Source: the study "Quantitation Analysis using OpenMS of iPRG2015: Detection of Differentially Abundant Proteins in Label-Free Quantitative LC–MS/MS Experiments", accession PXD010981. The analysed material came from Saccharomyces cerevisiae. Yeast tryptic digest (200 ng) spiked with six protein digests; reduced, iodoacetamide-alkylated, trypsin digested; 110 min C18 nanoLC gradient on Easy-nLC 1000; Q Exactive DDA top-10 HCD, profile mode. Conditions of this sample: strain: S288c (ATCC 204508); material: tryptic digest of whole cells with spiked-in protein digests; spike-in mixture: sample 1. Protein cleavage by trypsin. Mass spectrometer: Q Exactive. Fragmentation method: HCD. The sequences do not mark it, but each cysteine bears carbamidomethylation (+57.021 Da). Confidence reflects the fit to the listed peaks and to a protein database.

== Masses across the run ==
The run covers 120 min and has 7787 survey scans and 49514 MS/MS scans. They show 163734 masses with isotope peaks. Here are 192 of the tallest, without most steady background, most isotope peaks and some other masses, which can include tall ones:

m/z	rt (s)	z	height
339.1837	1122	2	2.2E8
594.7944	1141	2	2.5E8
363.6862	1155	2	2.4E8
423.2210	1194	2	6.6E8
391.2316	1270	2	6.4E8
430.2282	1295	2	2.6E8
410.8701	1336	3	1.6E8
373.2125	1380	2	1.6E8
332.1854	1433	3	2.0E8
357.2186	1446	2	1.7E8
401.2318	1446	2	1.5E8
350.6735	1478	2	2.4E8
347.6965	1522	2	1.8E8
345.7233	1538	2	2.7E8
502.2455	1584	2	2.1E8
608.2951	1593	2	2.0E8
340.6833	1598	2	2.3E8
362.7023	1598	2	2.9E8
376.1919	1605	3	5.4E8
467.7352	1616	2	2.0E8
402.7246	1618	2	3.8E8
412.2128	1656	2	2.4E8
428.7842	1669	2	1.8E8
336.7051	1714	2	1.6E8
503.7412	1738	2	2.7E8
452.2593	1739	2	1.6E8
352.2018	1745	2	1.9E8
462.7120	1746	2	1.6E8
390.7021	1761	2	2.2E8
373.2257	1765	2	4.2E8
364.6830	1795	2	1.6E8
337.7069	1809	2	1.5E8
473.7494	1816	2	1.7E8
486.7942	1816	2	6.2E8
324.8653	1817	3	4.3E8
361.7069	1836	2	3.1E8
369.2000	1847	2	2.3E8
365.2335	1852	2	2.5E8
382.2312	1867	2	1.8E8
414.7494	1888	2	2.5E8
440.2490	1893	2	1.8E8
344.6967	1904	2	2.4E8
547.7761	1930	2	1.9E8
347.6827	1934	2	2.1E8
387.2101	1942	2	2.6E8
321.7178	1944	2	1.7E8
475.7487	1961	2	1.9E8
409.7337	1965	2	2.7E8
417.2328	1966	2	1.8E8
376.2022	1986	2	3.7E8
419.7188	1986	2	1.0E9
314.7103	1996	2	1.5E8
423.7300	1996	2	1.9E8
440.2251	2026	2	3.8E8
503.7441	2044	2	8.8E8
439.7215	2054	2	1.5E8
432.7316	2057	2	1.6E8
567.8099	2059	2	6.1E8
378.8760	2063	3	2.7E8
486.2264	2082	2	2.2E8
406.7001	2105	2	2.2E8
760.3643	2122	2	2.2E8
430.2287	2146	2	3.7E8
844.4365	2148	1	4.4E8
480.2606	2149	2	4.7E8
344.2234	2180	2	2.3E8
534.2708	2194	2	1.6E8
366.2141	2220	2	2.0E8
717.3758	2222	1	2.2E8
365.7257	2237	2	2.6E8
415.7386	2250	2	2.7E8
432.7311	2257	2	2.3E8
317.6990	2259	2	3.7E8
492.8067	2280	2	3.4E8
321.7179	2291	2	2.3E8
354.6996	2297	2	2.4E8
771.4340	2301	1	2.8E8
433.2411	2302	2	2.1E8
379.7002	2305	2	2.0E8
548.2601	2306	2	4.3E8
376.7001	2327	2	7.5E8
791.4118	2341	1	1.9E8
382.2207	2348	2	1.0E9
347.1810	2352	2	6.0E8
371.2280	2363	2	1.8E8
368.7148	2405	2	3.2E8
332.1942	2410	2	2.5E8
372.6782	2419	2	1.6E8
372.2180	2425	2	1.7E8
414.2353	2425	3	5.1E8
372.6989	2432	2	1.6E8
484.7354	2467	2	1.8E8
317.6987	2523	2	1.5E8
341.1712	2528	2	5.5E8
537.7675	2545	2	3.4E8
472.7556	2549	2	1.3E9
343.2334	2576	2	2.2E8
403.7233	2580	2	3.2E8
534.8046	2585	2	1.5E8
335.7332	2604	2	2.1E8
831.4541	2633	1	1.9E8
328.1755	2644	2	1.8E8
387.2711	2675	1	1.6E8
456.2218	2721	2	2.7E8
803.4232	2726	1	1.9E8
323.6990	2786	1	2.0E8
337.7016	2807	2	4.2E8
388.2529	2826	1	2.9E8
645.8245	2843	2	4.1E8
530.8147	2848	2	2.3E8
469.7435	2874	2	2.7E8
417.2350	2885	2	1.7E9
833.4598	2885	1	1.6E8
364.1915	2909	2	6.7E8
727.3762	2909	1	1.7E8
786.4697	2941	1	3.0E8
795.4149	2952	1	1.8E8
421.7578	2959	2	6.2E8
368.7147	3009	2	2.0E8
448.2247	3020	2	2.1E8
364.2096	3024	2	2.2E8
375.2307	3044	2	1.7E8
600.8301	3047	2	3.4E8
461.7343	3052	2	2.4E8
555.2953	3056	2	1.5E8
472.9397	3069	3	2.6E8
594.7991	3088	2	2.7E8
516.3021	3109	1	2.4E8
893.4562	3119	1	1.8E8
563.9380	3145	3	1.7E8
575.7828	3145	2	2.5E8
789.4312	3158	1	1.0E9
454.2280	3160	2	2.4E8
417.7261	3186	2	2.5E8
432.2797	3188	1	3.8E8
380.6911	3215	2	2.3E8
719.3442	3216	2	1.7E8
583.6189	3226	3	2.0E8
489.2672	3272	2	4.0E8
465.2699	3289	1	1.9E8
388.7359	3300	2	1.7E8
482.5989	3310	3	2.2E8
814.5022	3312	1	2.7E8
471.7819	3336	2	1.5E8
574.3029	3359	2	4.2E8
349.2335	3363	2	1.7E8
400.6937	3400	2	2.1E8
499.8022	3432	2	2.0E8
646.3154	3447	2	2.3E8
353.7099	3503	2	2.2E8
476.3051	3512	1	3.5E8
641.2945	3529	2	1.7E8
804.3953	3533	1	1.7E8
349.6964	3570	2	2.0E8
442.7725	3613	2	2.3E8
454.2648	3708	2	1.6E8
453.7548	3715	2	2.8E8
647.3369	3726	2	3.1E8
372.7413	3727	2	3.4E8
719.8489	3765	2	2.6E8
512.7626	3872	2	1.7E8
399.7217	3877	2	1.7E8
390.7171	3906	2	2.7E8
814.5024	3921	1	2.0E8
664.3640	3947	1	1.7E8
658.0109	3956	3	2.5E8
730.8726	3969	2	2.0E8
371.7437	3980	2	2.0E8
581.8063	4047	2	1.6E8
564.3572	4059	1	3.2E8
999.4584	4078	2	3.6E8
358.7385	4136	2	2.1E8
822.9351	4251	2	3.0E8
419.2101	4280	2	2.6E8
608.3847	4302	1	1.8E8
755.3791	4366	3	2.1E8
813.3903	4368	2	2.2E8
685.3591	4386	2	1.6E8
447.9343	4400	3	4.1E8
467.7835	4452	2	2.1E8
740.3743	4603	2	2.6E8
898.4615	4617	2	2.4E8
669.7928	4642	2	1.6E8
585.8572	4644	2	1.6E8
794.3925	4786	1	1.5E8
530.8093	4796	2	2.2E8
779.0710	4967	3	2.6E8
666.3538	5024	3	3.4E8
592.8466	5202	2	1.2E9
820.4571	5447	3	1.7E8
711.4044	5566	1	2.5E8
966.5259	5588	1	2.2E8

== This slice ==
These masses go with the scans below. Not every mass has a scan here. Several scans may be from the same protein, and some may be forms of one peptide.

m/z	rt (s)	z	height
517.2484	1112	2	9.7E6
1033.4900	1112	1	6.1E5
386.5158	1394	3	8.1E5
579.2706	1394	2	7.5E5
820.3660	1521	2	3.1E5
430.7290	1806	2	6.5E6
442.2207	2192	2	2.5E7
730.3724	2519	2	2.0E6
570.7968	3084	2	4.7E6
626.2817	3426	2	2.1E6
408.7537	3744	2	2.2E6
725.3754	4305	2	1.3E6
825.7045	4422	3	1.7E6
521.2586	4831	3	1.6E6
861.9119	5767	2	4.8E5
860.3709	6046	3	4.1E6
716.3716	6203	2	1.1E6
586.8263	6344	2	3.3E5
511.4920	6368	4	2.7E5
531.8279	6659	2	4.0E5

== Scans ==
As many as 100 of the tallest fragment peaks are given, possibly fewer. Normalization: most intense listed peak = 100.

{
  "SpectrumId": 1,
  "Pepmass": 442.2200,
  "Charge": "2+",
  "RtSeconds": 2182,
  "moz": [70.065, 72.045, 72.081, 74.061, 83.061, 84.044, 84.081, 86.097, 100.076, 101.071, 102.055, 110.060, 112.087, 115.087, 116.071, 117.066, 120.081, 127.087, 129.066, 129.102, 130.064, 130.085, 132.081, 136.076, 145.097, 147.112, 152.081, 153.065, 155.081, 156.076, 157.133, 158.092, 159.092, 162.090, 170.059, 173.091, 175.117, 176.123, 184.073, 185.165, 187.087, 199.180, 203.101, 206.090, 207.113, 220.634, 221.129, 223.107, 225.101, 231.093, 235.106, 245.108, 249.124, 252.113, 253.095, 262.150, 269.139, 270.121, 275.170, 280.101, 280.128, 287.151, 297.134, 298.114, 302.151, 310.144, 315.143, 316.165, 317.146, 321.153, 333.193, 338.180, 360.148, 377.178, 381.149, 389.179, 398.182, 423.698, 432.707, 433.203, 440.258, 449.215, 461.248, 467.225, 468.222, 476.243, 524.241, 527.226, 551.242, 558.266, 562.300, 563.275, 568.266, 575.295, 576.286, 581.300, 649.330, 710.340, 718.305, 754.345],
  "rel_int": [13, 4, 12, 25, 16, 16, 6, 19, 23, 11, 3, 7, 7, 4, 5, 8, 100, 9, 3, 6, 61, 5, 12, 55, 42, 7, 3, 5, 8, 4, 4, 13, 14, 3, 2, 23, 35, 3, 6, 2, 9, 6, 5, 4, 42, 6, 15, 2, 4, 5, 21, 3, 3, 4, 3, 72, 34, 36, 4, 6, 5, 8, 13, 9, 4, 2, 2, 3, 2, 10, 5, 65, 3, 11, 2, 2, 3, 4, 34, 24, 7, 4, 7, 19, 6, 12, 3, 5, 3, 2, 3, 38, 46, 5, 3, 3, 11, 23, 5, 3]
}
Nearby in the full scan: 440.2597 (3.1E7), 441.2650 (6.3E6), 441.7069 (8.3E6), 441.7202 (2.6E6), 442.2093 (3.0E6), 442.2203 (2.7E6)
Rank 1: ATFSVDSR picked at isotope +1
How sure: 90%
Interpreted peaks:
m/z 72.08: imm. V
m/z 74.06: imm. T
m/z 112.09: imm. R-NH3
m/z 120.08: imm. F
m/z 145.10: a2
m/z 155.08: b2-H2O
m/z 158.09: y1-NH3
m/z 173.09: b2
m/z 175.12: y1
m/z 176.12: y1 13C
m/z 262.15: y2
m/z 302.15: b3-H2O
m/z 360.15: y3-NH3
m/z 377.18: y3
m/z 389.18: b4-H2O
m/z 432.71: precursor-H2O^2+
m/z 433.20: precursor-NH3^2+
m/z 476.24: y4
m/z 563.28: y5
m/z 710.34: y6

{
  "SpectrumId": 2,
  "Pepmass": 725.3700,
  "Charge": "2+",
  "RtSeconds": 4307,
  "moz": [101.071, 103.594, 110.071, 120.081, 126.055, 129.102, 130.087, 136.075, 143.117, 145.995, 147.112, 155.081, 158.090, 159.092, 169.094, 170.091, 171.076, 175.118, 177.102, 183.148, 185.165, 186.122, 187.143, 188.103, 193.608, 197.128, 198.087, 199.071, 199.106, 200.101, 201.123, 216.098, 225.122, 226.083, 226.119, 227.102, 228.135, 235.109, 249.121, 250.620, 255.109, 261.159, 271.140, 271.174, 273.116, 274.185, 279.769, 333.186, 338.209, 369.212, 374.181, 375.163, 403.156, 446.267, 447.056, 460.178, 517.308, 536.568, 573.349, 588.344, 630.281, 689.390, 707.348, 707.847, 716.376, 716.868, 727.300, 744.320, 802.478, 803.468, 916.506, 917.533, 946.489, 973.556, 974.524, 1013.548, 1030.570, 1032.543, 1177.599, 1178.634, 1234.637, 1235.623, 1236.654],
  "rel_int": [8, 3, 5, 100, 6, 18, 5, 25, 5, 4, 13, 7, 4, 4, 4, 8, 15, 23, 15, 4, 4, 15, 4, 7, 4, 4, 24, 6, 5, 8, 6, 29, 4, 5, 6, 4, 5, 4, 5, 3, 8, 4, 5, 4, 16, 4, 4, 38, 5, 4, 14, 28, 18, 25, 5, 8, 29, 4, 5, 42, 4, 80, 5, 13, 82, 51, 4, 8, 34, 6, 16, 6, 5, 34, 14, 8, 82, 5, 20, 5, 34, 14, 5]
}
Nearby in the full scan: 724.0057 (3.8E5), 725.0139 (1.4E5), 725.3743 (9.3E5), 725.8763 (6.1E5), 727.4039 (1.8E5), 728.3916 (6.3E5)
Rank 1: QSGFGGNLTAALGTR
How sure: 90%
Interpreted peaks:
m/z 101.07: a1
m/z 120.08: imm. F
m/z 158.09: y1-NH3
m/z 175.12: y1
m/z 188.10: a2
m/z 198.09: b2-H2O
m/z 199.07: b2-NH3
m/z 216.10: b2
m/z 228.14: internal NL
m/z 255.11: b3-H2O
m/z 273.12: b3
m/z 333.19: y3
m/z 403.16: b4-NH3
m/z 446.27: y4
m/z 460.18: b5-NH3
m/z 517.31: y5
m/z 588.34: y6
m/z 689.39: y7
m/z 716.38: precursor-H2O^2+
m/z 716.87: precursor-NH3^2+
m/z 744.32: b8-NH3
m/z 802.48: y8
m/z 916.51: y9
m/z 973.56: y10
m/z 1013.55: y11-NH3
m/z 1030.57: y11
m/z 1234.64: y13

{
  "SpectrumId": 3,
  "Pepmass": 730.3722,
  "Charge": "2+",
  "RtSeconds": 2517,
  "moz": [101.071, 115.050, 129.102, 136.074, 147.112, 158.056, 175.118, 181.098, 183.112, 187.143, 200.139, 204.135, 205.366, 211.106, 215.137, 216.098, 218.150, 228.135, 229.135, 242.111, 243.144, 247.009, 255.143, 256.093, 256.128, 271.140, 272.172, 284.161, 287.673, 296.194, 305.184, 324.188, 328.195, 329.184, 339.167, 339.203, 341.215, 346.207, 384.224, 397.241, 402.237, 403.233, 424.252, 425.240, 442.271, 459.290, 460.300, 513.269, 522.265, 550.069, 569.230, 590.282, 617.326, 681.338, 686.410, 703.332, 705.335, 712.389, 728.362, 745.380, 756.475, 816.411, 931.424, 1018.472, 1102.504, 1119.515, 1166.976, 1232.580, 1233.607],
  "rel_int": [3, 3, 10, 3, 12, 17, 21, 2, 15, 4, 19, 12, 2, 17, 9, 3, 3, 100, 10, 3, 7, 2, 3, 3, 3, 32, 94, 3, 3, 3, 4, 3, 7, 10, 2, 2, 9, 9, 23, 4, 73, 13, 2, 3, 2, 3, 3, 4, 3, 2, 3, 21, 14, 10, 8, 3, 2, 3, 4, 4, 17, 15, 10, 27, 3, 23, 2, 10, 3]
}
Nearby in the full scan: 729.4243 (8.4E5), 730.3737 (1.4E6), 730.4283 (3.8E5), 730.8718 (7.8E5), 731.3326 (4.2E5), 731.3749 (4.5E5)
Rank 1: LNLTSDAQSQPTGK
How sure: 99%
Interpreted peaks:
m/z 101.07: imm. Q
m/z 129.10: y1-H2O
m/z 147.11: y1
m/z 187.14: internal LT-CO
m/z 200.14: a2
m/z 204.14: y2
m/z 211.11: b2-NH3
m/z 215.14: internal LT
m/z 216.10: internal QS
m/z 228.14: b2
m/z 256.13: internal PTG
m/z 305.18: y3
m/z 324.19: b3-NH3
m/z 329.18: internal NLT
m/z 341.22: b3
m/z 384.22: y4-H2O
m/z 402.24: y4
m/z 424.25: b4-H2O
m/z 425.24: b4-NH3
m/z 442.27: b4
m/z 513.27: y5-NH3
m/z 617.33: y6
m/z 728.36: y7-NH3
m/z 745.38: y7
m/z 816.41: y8
m/z 1018.47: y10
m/z 1102.50: y11-NH3
m/z 1119.52: y11

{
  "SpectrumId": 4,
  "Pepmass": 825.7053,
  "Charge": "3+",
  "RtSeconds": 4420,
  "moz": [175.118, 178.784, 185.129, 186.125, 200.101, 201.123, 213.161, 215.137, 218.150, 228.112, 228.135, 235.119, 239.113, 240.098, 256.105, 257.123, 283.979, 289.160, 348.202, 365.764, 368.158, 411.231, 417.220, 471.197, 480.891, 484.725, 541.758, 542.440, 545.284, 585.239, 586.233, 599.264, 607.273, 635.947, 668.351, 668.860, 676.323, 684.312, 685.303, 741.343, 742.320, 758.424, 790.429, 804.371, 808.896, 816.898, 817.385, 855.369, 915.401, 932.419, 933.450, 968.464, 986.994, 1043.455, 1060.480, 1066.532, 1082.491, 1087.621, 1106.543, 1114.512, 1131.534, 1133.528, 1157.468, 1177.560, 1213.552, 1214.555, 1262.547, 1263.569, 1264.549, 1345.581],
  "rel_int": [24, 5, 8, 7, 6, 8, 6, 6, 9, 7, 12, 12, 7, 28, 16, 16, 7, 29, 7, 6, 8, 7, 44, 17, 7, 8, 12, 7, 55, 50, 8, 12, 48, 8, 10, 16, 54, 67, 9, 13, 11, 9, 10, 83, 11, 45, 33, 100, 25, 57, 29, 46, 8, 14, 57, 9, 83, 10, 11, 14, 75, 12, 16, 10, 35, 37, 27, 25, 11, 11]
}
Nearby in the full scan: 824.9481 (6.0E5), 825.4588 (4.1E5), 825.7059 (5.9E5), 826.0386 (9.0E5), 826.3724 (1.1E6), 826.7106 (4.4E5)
Rank 1: (ac)-SGFHNVGNINMMAQQQMQQNR
How sure: 99%
Interpreted peaks:
m/z 175.12: y1
m/z 200.10: internal AQ
m/z 228.14: internal NI
m/z 257.12: internal QQ
m/z 289.16: y2
m/z 417.22: y3
m/z 471.20: b4
m/z 484.73: b9^2+
m/z 541.76: b10^2+
m/z 545.28: y4
m/z 585.24: b5
m/z 607.27: b11^2+
m/z 676.32: y5
m/z 684.31: b6
m/z 741.34: b7
m/z 804.37: y6
m/z 855.37: b8
m/z 915.40: y7-NH3
m/z 932.42: y7
m/z 968.46: b9
m/z 1043.46: y8-NH3
m/z 1060.48: y8
m/z 1082.49: b10
m/z 1114.51: y9-NH3
m/z 1131.53: y9
m/z 1213.55: b11
m/z 1214.56: b11 13C

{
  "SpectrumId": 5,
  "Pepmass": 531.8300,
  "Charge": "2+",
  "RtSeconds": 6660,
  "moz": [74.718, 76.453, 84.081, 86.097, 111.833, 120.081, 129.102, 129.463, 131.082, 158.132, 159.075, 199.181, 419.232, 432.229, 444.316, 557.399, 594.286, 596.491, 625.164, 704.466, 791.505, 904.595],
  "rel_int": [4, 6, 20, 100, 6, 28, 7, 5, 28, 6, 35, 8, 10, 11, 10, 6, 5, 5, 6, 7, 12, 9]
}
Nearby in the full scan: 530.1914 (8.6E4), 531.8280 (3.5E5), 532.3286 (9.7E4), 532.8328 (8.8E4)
Rank 1: SALSFLALLK
How sure: 99%
Interpreted peaks:
m/z 84.08: imm. K-NH3
m/z 86.10: imm. L/I
m/z 120.08: imm. F
m/z 129.10: y1-H2O
m/z 131.08: a2
m/z 159.08: b2
m/z 444.32: y4
m/z 557.40: y5
m/z 704.47: y6
m/z 791.51: y7
m/z 904.60: y8

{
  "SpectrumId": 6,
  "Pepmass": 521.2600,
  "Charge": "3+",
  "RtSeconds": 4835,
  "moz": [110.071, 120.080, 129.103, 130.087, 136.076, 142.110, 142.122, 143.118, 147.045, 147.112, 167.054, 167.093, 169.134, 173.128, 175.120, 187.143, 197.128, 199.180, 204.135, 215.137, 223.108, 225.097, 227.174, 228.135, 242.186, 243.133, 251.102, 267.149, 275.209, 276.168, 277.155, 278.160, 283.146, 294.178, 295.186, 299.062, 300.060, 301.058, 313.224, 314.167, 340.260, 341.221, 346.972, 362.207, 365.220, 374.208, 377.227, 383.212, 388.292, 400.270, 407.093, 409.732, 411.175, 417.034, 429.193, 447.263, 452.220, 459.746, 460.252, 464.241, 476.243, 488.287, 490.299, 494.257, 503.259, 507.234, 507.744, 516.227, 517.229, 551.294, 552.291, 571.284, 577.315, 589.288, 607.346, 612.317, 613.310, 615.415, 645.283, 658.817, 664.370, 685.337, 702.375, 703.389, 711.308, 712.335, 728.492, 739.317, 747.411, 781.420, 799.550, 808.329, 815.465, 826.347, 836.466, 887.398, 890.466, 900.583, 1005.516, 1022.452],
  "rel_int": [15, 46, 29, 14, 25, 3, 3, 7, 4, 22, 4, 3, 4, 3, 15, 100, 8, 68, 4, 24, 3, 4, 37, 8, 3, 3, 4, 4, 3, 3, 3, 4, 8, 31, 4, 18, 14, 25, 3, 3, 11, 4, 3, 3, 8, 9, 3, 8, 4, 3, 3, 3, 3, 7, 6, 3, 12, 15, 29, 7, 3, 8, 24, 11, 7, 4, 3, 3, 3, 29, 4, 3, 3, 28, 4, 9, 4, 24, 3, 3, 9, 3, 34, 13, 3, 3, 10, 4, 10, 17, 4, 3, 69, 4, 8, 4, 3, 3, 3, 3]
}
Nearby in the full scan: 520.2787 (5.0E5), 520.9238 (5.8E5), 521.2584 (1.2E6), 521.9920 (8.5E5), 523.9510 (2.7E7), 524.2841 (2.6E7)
Rank 1: none found

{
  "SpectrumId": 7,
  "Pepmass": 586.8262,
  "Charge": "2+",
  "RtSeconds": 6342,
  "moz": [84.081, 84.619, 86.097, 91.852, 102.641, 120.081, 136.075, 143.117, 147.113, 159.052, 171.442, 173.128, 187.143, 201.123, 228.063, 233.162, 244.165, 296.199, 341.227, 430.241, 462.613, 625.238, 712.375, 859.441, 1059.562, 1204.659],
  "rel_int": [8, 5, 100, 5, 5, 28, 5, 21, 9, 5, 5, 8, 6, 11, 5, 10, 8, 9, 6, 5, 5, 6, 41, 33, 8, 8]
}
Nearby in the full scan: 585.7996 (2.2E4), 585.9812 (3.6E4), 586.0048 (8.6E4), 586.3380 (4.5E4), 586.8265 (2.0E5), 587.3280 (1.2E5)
Rank 1: LSLFYNIFR
How sure: 85%
Interpreted peaks:
m/z 86.10: imm. L/I
m/z 120.08: imm. F
m/z 136.08: imm. Y
m/z 173.13: a2
m/z 201.12: b2
m/z 296.20: b3-H2O
m/z 712.38: y5
m/z 859.44: y6
m/z 1059.56: y8

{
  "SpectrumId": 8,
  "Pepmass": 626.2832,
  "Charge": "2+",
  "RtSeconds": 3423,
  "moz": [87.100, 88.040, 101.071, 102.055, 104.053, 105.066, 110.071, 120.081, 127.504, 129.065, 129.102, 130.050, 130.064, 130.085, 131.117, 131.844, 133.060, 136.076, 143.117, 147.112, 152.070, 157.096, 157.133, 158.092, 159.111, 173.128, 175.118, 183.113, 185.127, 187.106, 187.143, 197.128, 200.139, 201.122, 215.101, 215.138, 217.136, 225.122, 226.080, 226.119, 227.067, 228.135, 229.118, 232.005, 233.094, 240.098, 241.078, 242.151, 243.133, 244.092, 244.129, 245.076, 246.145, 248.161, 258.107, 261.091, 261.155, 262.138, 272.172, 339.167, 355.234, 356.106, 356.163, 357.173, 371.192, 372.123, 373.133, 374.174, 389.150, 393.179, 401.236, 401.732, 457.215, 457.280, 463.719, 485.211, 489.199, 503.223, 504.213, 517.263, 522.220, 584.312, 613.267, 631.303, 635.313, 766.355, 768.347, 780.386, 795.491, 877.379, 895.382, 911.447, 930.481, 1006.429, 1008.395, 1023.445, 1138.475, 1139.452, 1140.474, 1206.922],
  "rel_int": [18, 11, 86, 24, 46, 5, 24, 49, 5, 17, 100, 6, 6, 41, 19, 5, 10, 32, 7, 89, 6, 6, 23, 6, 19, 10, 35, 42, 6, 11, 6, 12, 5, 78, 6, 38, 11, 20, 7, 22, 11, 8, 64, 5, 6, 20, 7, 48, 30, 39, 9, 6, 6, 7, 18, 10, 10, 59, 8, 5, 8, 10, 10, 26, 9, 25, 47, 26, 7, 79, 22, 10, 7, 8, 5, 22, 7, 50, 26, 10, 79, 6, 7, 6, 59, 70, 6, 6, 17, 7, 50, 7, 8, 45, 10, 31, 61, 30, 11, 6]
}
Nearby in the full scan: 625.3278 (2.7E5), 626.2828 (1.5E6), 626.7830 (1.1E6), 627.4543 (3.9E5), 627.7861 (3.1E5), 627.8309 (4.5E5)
Rank 1: IDQEMLEMDK
How sure: 99%
Interpreted peaks:
m/z 88.04: imm. D
m/z 101.07: imm. Q
m/z 102.06: imm. E
m/z 104.05: imm. M
m/z 129.10: y1-H2O
m/z 130.09: y1-NH3
m/z 147.11: y1
m/z 201.12: a2
m/z 215.14: internal LE-CO
m/z 225.12: internal LE-H2O
m/z 229.12: b2
m/z 233.09: internal EM-CO
m/z 240.10: internal QE-H2O
m/z 243.13: internal LE
m/z 244.09: internal DQ
m/z 244.13: y2-H2O
m/z 258.11: internal QE
m/z 261.09: internal EM
m/z 262.14: y2
m/z 339.17: b3-H2O
m/z 356.16: internal EML-H2O
m/z 357.17: b3
m/z 373.13: internal DQE
m/z 374.17: internal EML
m/z 389.15: internal QEM
m/z 393.18: y3
m/z 489.20: internal LEMD
m/z 503.22: y8-H2O^2+
m/z 504.21: y4-H2O
m/z 522.22: y4
m/z 635.31: y5
m/z 766.36: y6
m/z 877.38: y7-H2O
m/z 895.38: y7
m/z 1006.43: y8-NH3
m/z 1023.45: y8
m/z 1138.48: y9

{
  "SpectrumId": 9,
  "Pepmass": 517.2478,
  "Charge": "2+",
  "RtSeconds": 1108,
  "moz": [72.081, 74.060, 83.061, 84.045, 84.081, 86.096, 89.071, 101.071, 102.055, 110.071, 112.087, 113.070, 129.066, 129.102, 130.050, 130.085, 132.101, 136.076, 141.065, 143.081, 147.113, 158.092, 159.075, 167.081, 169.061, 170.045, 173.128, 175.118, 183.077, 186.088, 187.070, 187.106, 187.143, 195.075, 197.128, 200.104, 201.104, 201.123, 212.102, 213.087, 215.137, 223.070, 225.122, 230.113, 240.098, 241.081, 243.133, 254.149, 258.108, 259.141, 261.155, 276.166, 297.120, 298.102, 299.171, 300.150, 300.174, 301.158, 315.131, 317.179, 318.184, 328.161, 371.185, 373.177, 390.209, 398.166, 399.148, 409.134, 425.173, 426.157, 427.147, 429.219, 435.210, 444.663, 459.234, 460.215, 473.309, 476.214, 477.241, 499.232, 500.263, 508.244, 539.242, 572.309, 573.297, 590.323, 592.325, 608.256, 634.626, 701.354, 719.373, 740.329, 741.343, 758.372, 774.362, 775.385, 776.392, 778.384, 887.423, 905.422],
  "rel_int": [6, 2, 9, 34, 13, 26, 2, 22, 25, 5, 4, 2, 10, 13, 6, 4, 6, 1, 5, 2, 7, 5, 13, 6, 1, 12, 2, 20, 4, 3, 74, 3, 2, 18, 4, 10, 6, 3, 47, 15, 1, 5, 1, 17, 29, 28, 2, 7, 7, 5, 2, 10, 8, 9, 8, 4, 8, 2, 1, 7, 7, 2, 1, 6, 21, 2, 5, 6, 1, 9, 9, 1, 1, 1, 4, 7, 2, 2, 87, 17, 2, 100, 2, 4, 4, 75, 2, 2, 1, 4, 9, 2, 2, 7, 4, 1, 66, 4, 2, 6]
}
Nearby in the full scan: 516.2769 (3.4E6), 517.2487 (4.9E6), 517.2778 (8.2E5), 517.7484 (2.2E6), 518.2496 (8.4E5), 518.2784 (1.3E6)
Rank 1: QEGELSNTR
How sure: 99%
Interpreted peaks:
m/z 74.06: imm. T
m/z 84.05: imm. E-H2O
m/z 86.10: imm. L/I
m/z 101.07: a1
m/z 102.06: imm. E
m/z 112.09: imm. R-NH3
m/z 158.09: y1-NH3
m/z 159.08: internal EG-CO
m/z 169.06: internal EG-H2O
m/z 173.13: internal LS-CO
m/z 175.12: y1
m/z 187.07: internal EG
m/z 201.12: internal LS
m/z 215.14: internal EL-CO
m/z 225.12: internal EL-H2O
m/z 230.11: a2
m/z 240.10: b2-H2O
m/z 241.08: b2-NH3
m/z 243.13: internal EL
m/z 258.11: b2
m/z 259.14: y2-NH3
m/z 276.17: y2
m/z 297.12: b3-H2O
m/z 298.10: b3-NH3
m/z 315.13: b3
m/z 373.18: y3-NH3
m/z 390.21: y3
m/z 426.16: b4-H2O
m/z 427.15: b4-NH3
m/z 459.23: y4-H2O
m/z 460.22: y4-NH3
m/z 477.24: y4
m/z 508.24: precursor-H2O^2+
m/z 539.24: b5-H2O
m/z 572.31: y5-H2O
m/z 573.30: y5-NH3
m/z 590.32: y5
m/z 701.35: y6-H2O
m/z 719.37: y6
m/z 740.33: b7-H2O
m/z 758.37: y7-H2O
m/z 776.39: y7
m/z 887.42: y8-H2O
m/z 905.42: y8

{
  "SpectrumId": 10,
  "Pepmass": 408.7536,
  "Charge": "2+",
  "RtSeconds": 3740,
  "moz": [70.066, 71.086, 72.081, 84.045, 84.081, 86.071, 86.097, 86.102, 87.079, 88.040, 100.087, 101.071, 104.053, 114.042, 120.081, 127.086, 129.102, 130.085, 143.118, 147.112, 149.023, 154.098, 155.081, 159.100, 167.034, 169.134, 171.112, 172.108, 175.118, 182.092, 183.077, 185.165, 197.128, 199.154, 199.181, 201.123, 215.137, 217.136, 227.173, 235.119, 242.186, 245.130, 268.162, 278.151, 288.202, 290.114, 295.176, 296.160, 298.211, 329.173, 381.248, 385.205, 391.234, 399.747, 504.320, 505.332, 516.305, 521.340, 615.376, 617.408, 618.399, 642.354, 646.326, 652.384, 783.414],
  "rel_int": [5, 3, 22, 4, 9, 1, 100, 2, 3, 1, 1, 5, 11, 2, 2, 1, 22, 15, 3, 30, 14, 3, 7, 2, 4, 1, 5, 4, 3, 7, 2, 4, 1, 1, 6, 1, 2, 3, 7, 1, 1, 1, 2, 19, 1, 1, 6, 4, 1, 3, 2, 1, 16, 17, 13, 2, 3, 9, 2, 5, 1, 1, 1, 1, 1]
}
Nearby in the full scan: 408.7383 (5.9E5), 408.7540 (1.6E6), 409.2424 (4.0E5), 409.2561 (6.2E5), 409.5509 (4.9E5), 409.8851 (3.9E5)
Rank 1: QALLLMK
How sure: 99%
Interpreted peaks:
m/z 84.05: imm. Q-NH3
m/z 84.08: imm. K-NH3
m/z 86.10: imm. L/I
m/z 101.07: a1
m/z 104.05: imm. M
m/z 129.10: y1-H2O
m/z 130.09: y1-NH3
m/z 147.11: y1
m/z 172.11: a2
m/z 182.09: b2-H2O
m/z 183.08: b2-NH3
m/z 199.18: internal LL-CO
m/z 217.14: internal LM-CO
m/z 227.17: internal LL
m/z 245.13: internal LM
m/z 278.15: y2
m/z 295.18: b3-H2O
m/z 296.16: b3-NH3
m/z 298.21: internal ALL
m/z 391.23: y3
m/z 399.75: precursor-H2O^2+
m/z 504.32: y4
m/z 521.34: b5-H2O
m/z 617.41: y5
m/z 652.38: b6-H2O

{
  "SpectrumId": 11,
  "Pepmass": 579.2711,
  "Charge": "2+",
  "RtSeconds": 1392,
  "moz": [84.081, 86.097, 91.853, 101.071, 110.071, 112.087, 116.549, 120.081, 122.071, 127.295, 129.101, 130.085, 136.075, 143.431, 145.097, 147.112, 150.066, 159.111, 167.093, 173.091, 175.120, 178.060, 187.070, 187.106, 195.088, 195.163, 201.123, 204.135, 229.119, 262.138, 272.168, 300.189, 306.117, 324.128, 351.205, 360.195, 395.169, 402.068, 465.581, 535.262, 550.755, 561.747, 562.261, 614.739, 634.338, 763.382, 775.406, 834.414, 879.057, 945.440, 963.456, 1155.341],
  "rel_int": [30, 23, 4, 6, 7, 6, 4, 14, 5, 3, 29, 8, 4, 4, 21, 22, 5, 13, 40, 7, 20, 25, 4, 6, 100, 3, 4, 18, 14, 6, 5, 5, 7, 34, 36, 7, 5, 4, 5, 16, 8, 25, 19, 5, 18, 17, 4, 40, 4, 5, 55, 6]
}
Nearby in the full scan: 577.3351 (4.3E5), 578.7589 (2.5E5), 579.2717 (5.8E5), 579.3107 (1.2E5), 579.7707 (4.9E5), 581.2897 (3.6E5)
Rank 1: GHEAEVTCVR
How sure: 99%
Interpreted peaks:
m/z 110.07: imm. H
m/z 112.09: imm. R-NH3
m/z 167.09: a2
m/z 175.12: y1
m/z 195.09: b2
m/z 201.12: internal VT
m/z 229.12: internal EV
m/z 306.12: b3-H2O
m/z 324.13: b3
m/z 395.17: b4
m/z 535.26: y4
m/z 550.76: y9^2+
m/z 634.34: y5
m/z 763.38: y6
m/z 834.41: y7
m/z 945.44: y8-H2O
m/z 963.46: y8

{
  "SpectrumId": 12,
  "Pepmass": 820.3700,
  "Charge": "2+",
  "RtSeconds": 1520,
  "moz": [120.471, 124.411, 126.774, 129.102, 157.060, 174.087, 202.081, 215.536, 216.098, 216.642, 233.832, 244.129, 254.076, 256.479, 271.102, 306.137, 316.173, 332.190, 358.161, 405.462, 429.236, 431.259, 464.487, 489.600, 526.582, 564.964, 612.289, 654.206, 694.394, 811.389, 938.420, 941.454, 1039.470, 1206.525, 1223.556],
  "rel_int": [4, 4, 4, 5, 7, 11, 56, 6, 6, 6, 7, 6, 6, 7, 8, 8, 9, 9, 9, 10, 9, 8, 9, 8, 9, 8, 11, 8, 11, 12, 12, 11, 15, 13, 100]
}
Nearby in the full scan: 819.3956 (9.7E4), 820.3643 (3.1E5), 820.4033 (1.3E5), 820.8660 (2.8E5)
Rank 1: NSSQPSTANNGSNSFK
How sure: 90%
Interpreted peaks:
m/z 129.10: y1-H2O
m/z 174.09: a2
m/z 202.08: b2
m/z 216.10: internal SQ
m/z 271.10: b3-H2O
m/z 612.29: y12^2+
m/z 938.42: y9
m/z 1039.47: y10
m/z 1206.53: y12-NH3
m/z 1223.56: y12

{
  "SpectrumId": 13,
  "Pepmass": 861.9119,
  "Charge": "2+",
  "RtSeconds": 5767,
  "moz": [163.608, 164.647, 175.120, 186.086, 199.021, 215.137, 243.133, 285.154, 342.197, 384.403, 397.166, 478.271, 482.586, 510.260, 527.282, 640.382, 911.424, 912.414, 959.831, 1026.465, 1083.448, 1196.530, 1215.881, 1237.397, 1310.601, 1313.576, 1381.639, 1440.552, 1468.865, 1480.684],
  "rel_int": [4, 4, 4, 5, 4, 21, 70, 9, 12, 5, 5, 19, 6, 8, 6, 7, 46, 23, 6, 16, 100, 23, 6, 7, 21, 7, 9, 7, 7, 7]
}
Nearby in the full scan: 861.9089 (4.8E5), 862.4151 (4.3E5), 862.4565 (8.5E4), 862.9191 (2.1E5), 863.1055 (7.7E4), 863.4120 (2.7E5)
Rank 1: LEVANLGDSWCGVFR
How sure: 99%
Interpreted peaks:
m/z 175.12: y1
m/z 186.09: internal AN
m/z 215.14: a2
m/z 243.13: b2
m/z 285.15: internal VAN
m/z 342.20: b3
m/z 478.27: y4
m/z 510.26: b5-NH3
m/z 527.28: b5
m/z 911.42: y7
m/z 1026.47: y8
m/z 1083.45: y9
m/z 1196.53: y10
m/z 1310.60: y11
m/z 1381.64: y12
m/z 1480.68: y13

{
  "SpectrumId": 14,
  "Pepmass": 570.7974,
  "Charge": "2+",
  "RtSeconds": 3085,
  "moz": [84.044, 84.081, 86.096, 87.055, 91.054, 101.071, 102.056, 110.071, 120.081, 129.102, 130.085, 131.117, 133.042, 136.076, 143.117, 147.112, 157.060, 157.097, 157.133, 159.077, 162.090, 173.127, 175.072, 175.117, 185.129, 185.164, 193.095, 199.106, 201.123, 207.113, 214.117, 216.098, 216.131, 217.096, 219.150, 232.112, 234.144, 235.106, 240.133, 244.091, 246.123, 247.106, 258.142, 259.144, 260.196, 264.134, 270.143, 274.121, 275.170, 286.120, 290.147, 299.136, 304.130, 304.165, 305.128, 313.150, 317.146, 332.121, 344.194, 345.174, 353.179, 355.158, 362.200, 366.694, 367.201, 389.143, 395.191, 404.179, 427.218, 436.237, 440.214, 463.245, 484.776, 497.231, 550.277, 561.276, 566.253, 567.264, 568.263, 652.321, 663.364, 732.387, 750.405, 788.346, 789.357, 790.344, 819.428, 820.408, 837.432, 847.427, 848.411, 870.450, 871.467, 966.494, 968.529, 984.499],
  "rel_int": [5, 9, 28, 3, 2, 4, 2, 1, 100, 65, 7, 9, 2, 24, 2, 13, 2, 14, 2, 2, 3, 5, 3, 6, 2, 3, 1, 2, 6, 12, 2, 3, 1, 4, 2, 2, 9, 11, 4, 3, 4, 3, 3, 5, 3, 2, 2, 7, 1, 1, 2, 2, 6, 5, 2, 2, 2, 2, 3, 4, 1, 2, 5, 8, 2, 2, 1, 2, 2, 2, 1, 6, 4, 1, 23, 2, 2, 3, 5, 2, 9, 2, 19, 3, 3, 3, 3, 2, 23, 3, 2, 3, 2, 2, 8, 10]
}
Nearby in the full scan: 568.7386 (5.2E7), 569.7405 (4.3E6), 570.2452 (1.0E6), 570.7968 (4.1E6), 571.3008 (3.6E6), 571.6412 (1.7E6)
Rank 1: GVFSSISTQSK
How sure: 99%
Interpreted peaks:
m/z 84.04: imm. Q-NH3
m/z 84.08: imm. K-NH3
m/z 86.10: imm. L/I
m/z 101.07: imm. Q
m/z 120.08: imm. F
m/z 129.10: a2
m/z 130.09: y1-NH3
m/z 147.11: y1
m/z 157.06: internal SS-H2O
m/z 157.10: b2
m/z 173.13: internal SI-CO
m/z 175.07: internal SS
m/z 201.12: internal SI
m/z 207.11: internal FS-CO
m/z 216.10: internal QS
m/z 216.13: y2-H2O
m/z 217.10: internal FS-H2O
m/z 234.14: y2
m/z 235.11: internal FS
m/z 299.14: internal STQ-H2O
m/z 304.17: b3
m/z 317.15: internal STQ
m/z 344.19: y3-H2O
m/z 345.17: y3-NH3
m/z 362.20: y3
m/z 366.69: y7-H2O^2+
m/z 404.18: internal STQS
m/z 463.25: y4
m/z 550.28: y5
m/z 663.36: y6
m/z 732.39: y7-H2O
m/z 750.41: y7
m/z 819.43: y8-H2O
m/z 820.41: y8-NH3
m/z 837.43: y8
m/z 966.49: y9-H2O
m/z 984.50: y9

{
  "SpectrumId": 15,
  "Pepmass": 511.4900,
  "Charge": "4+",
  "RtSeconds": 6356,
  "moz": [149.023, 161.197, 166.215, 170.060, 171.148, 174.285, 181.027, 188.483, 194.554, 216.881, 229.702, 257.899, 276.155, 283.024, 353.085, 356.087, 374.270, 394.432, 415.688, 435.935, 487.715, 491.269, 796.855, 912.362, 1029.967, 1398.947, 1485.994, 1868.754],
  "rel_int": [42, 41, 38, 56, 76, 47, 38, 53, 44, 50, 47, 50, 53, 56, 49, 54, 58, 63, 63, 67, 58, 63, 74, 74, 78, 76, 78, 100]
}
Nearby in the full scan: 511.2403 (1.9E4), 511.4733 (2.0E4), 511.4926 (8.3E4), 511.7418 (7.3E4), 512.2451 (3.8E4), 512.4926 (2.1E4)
Rank 1: unidentified

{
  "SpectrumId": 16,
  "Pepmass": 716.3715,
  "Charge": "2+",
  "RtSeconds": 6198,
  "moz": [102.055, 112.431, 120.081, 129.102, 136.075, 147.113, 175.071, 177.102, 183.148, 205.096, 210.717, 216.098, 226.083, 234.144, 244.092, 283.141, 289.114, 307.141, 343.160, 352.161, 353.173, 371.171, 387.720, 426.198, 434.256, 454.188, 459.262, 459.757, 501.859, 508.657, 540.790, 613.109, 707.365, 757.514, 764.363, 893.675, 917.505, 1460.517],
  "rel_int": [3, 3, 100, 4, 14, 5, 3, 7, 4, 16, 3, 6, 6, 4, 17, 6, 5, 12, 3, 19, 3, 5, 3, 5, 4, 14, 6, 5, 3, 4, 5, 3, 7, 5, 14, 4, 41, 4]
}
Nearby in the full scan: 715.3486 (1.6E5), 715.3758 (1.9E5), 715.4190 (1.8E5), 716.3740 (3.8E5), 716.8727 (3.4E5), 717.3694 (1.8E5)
Rank 1: GFFYPLCLSLSK
How sure: 99%
Interpreted peaks:
m/z 120.08: imm. F
m/z 129.10: y1-H2O
m/z 136.08: imm. Y
m/z 147.11: y1
m/z 177.10: a2
m/z 205.10: b2
m/z 234.14: y2
m/z 352.16: b3
m/z 371.17: internal PLC
m/z 434.26: y4
m/z 459.26: y8^2+
m/z 540.79: y9^2+
m/z 707.37: y6
m/z 917.51: y8

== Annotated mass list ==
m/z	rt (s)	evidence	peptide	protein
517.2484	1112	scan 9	QEGELSNTR	NPL3
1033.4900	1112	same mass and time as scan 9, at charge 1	QEGELSNTR	NPL3
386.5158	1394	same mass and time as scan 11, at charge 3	GHEAEVTCVR	ELP2
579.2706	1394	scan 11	GHEAEVTCVR	ELP2
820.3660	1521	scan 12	NSSQPSTANNGSNSFK	CDC14
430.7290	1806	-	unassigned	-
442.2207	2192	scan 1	ATFSVDSR picked at isotope +1	VMA1
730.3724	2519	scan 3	LNLTSDAQSQPTGK	COG6
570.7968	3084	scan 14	GVFSSISTQSK	MEX67
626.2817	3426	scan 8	IDQEMLEMDK	EAP1
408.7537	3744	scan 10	QALLLMK	CRM1
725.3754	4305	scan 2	QSGFGGNLTAALGTR	FMP52
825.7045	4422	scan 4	(ac)-SGFHNVGNINMMAQQQMQQNR	MEX67
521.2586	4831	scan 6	unassigned	-
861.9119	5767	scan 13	LEVANLGDSWCGVFR	PTC7
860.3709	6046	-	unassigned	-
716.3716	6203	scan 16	GFFYPLCLSLSK	ELP2
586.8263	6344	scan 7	LSLFYNIFR	COG6
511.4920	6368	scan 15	unassigned	-
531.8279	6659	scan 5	SALSFLALLK	APL3

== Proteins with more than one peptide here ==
- Scans 3 and 7: 2 peptides of Conserved oligomeric Golgi complex subunit 6 (COG6, P53959). These scans cover residues 27-40 and 798-806 of its 839 residues.
- Scans 4 and 14: 2 peptides of mRNA export factor MEX67 (MEX67, Q99257). These scans cover residues 2-22 and 137-147 of its 599 residues.
- Scans 11 and 16: 2 peptides of Elongator complex protein 2 (ELP2, P42935). These scans cover residues 57-66 and 149-160 of its 788 residues.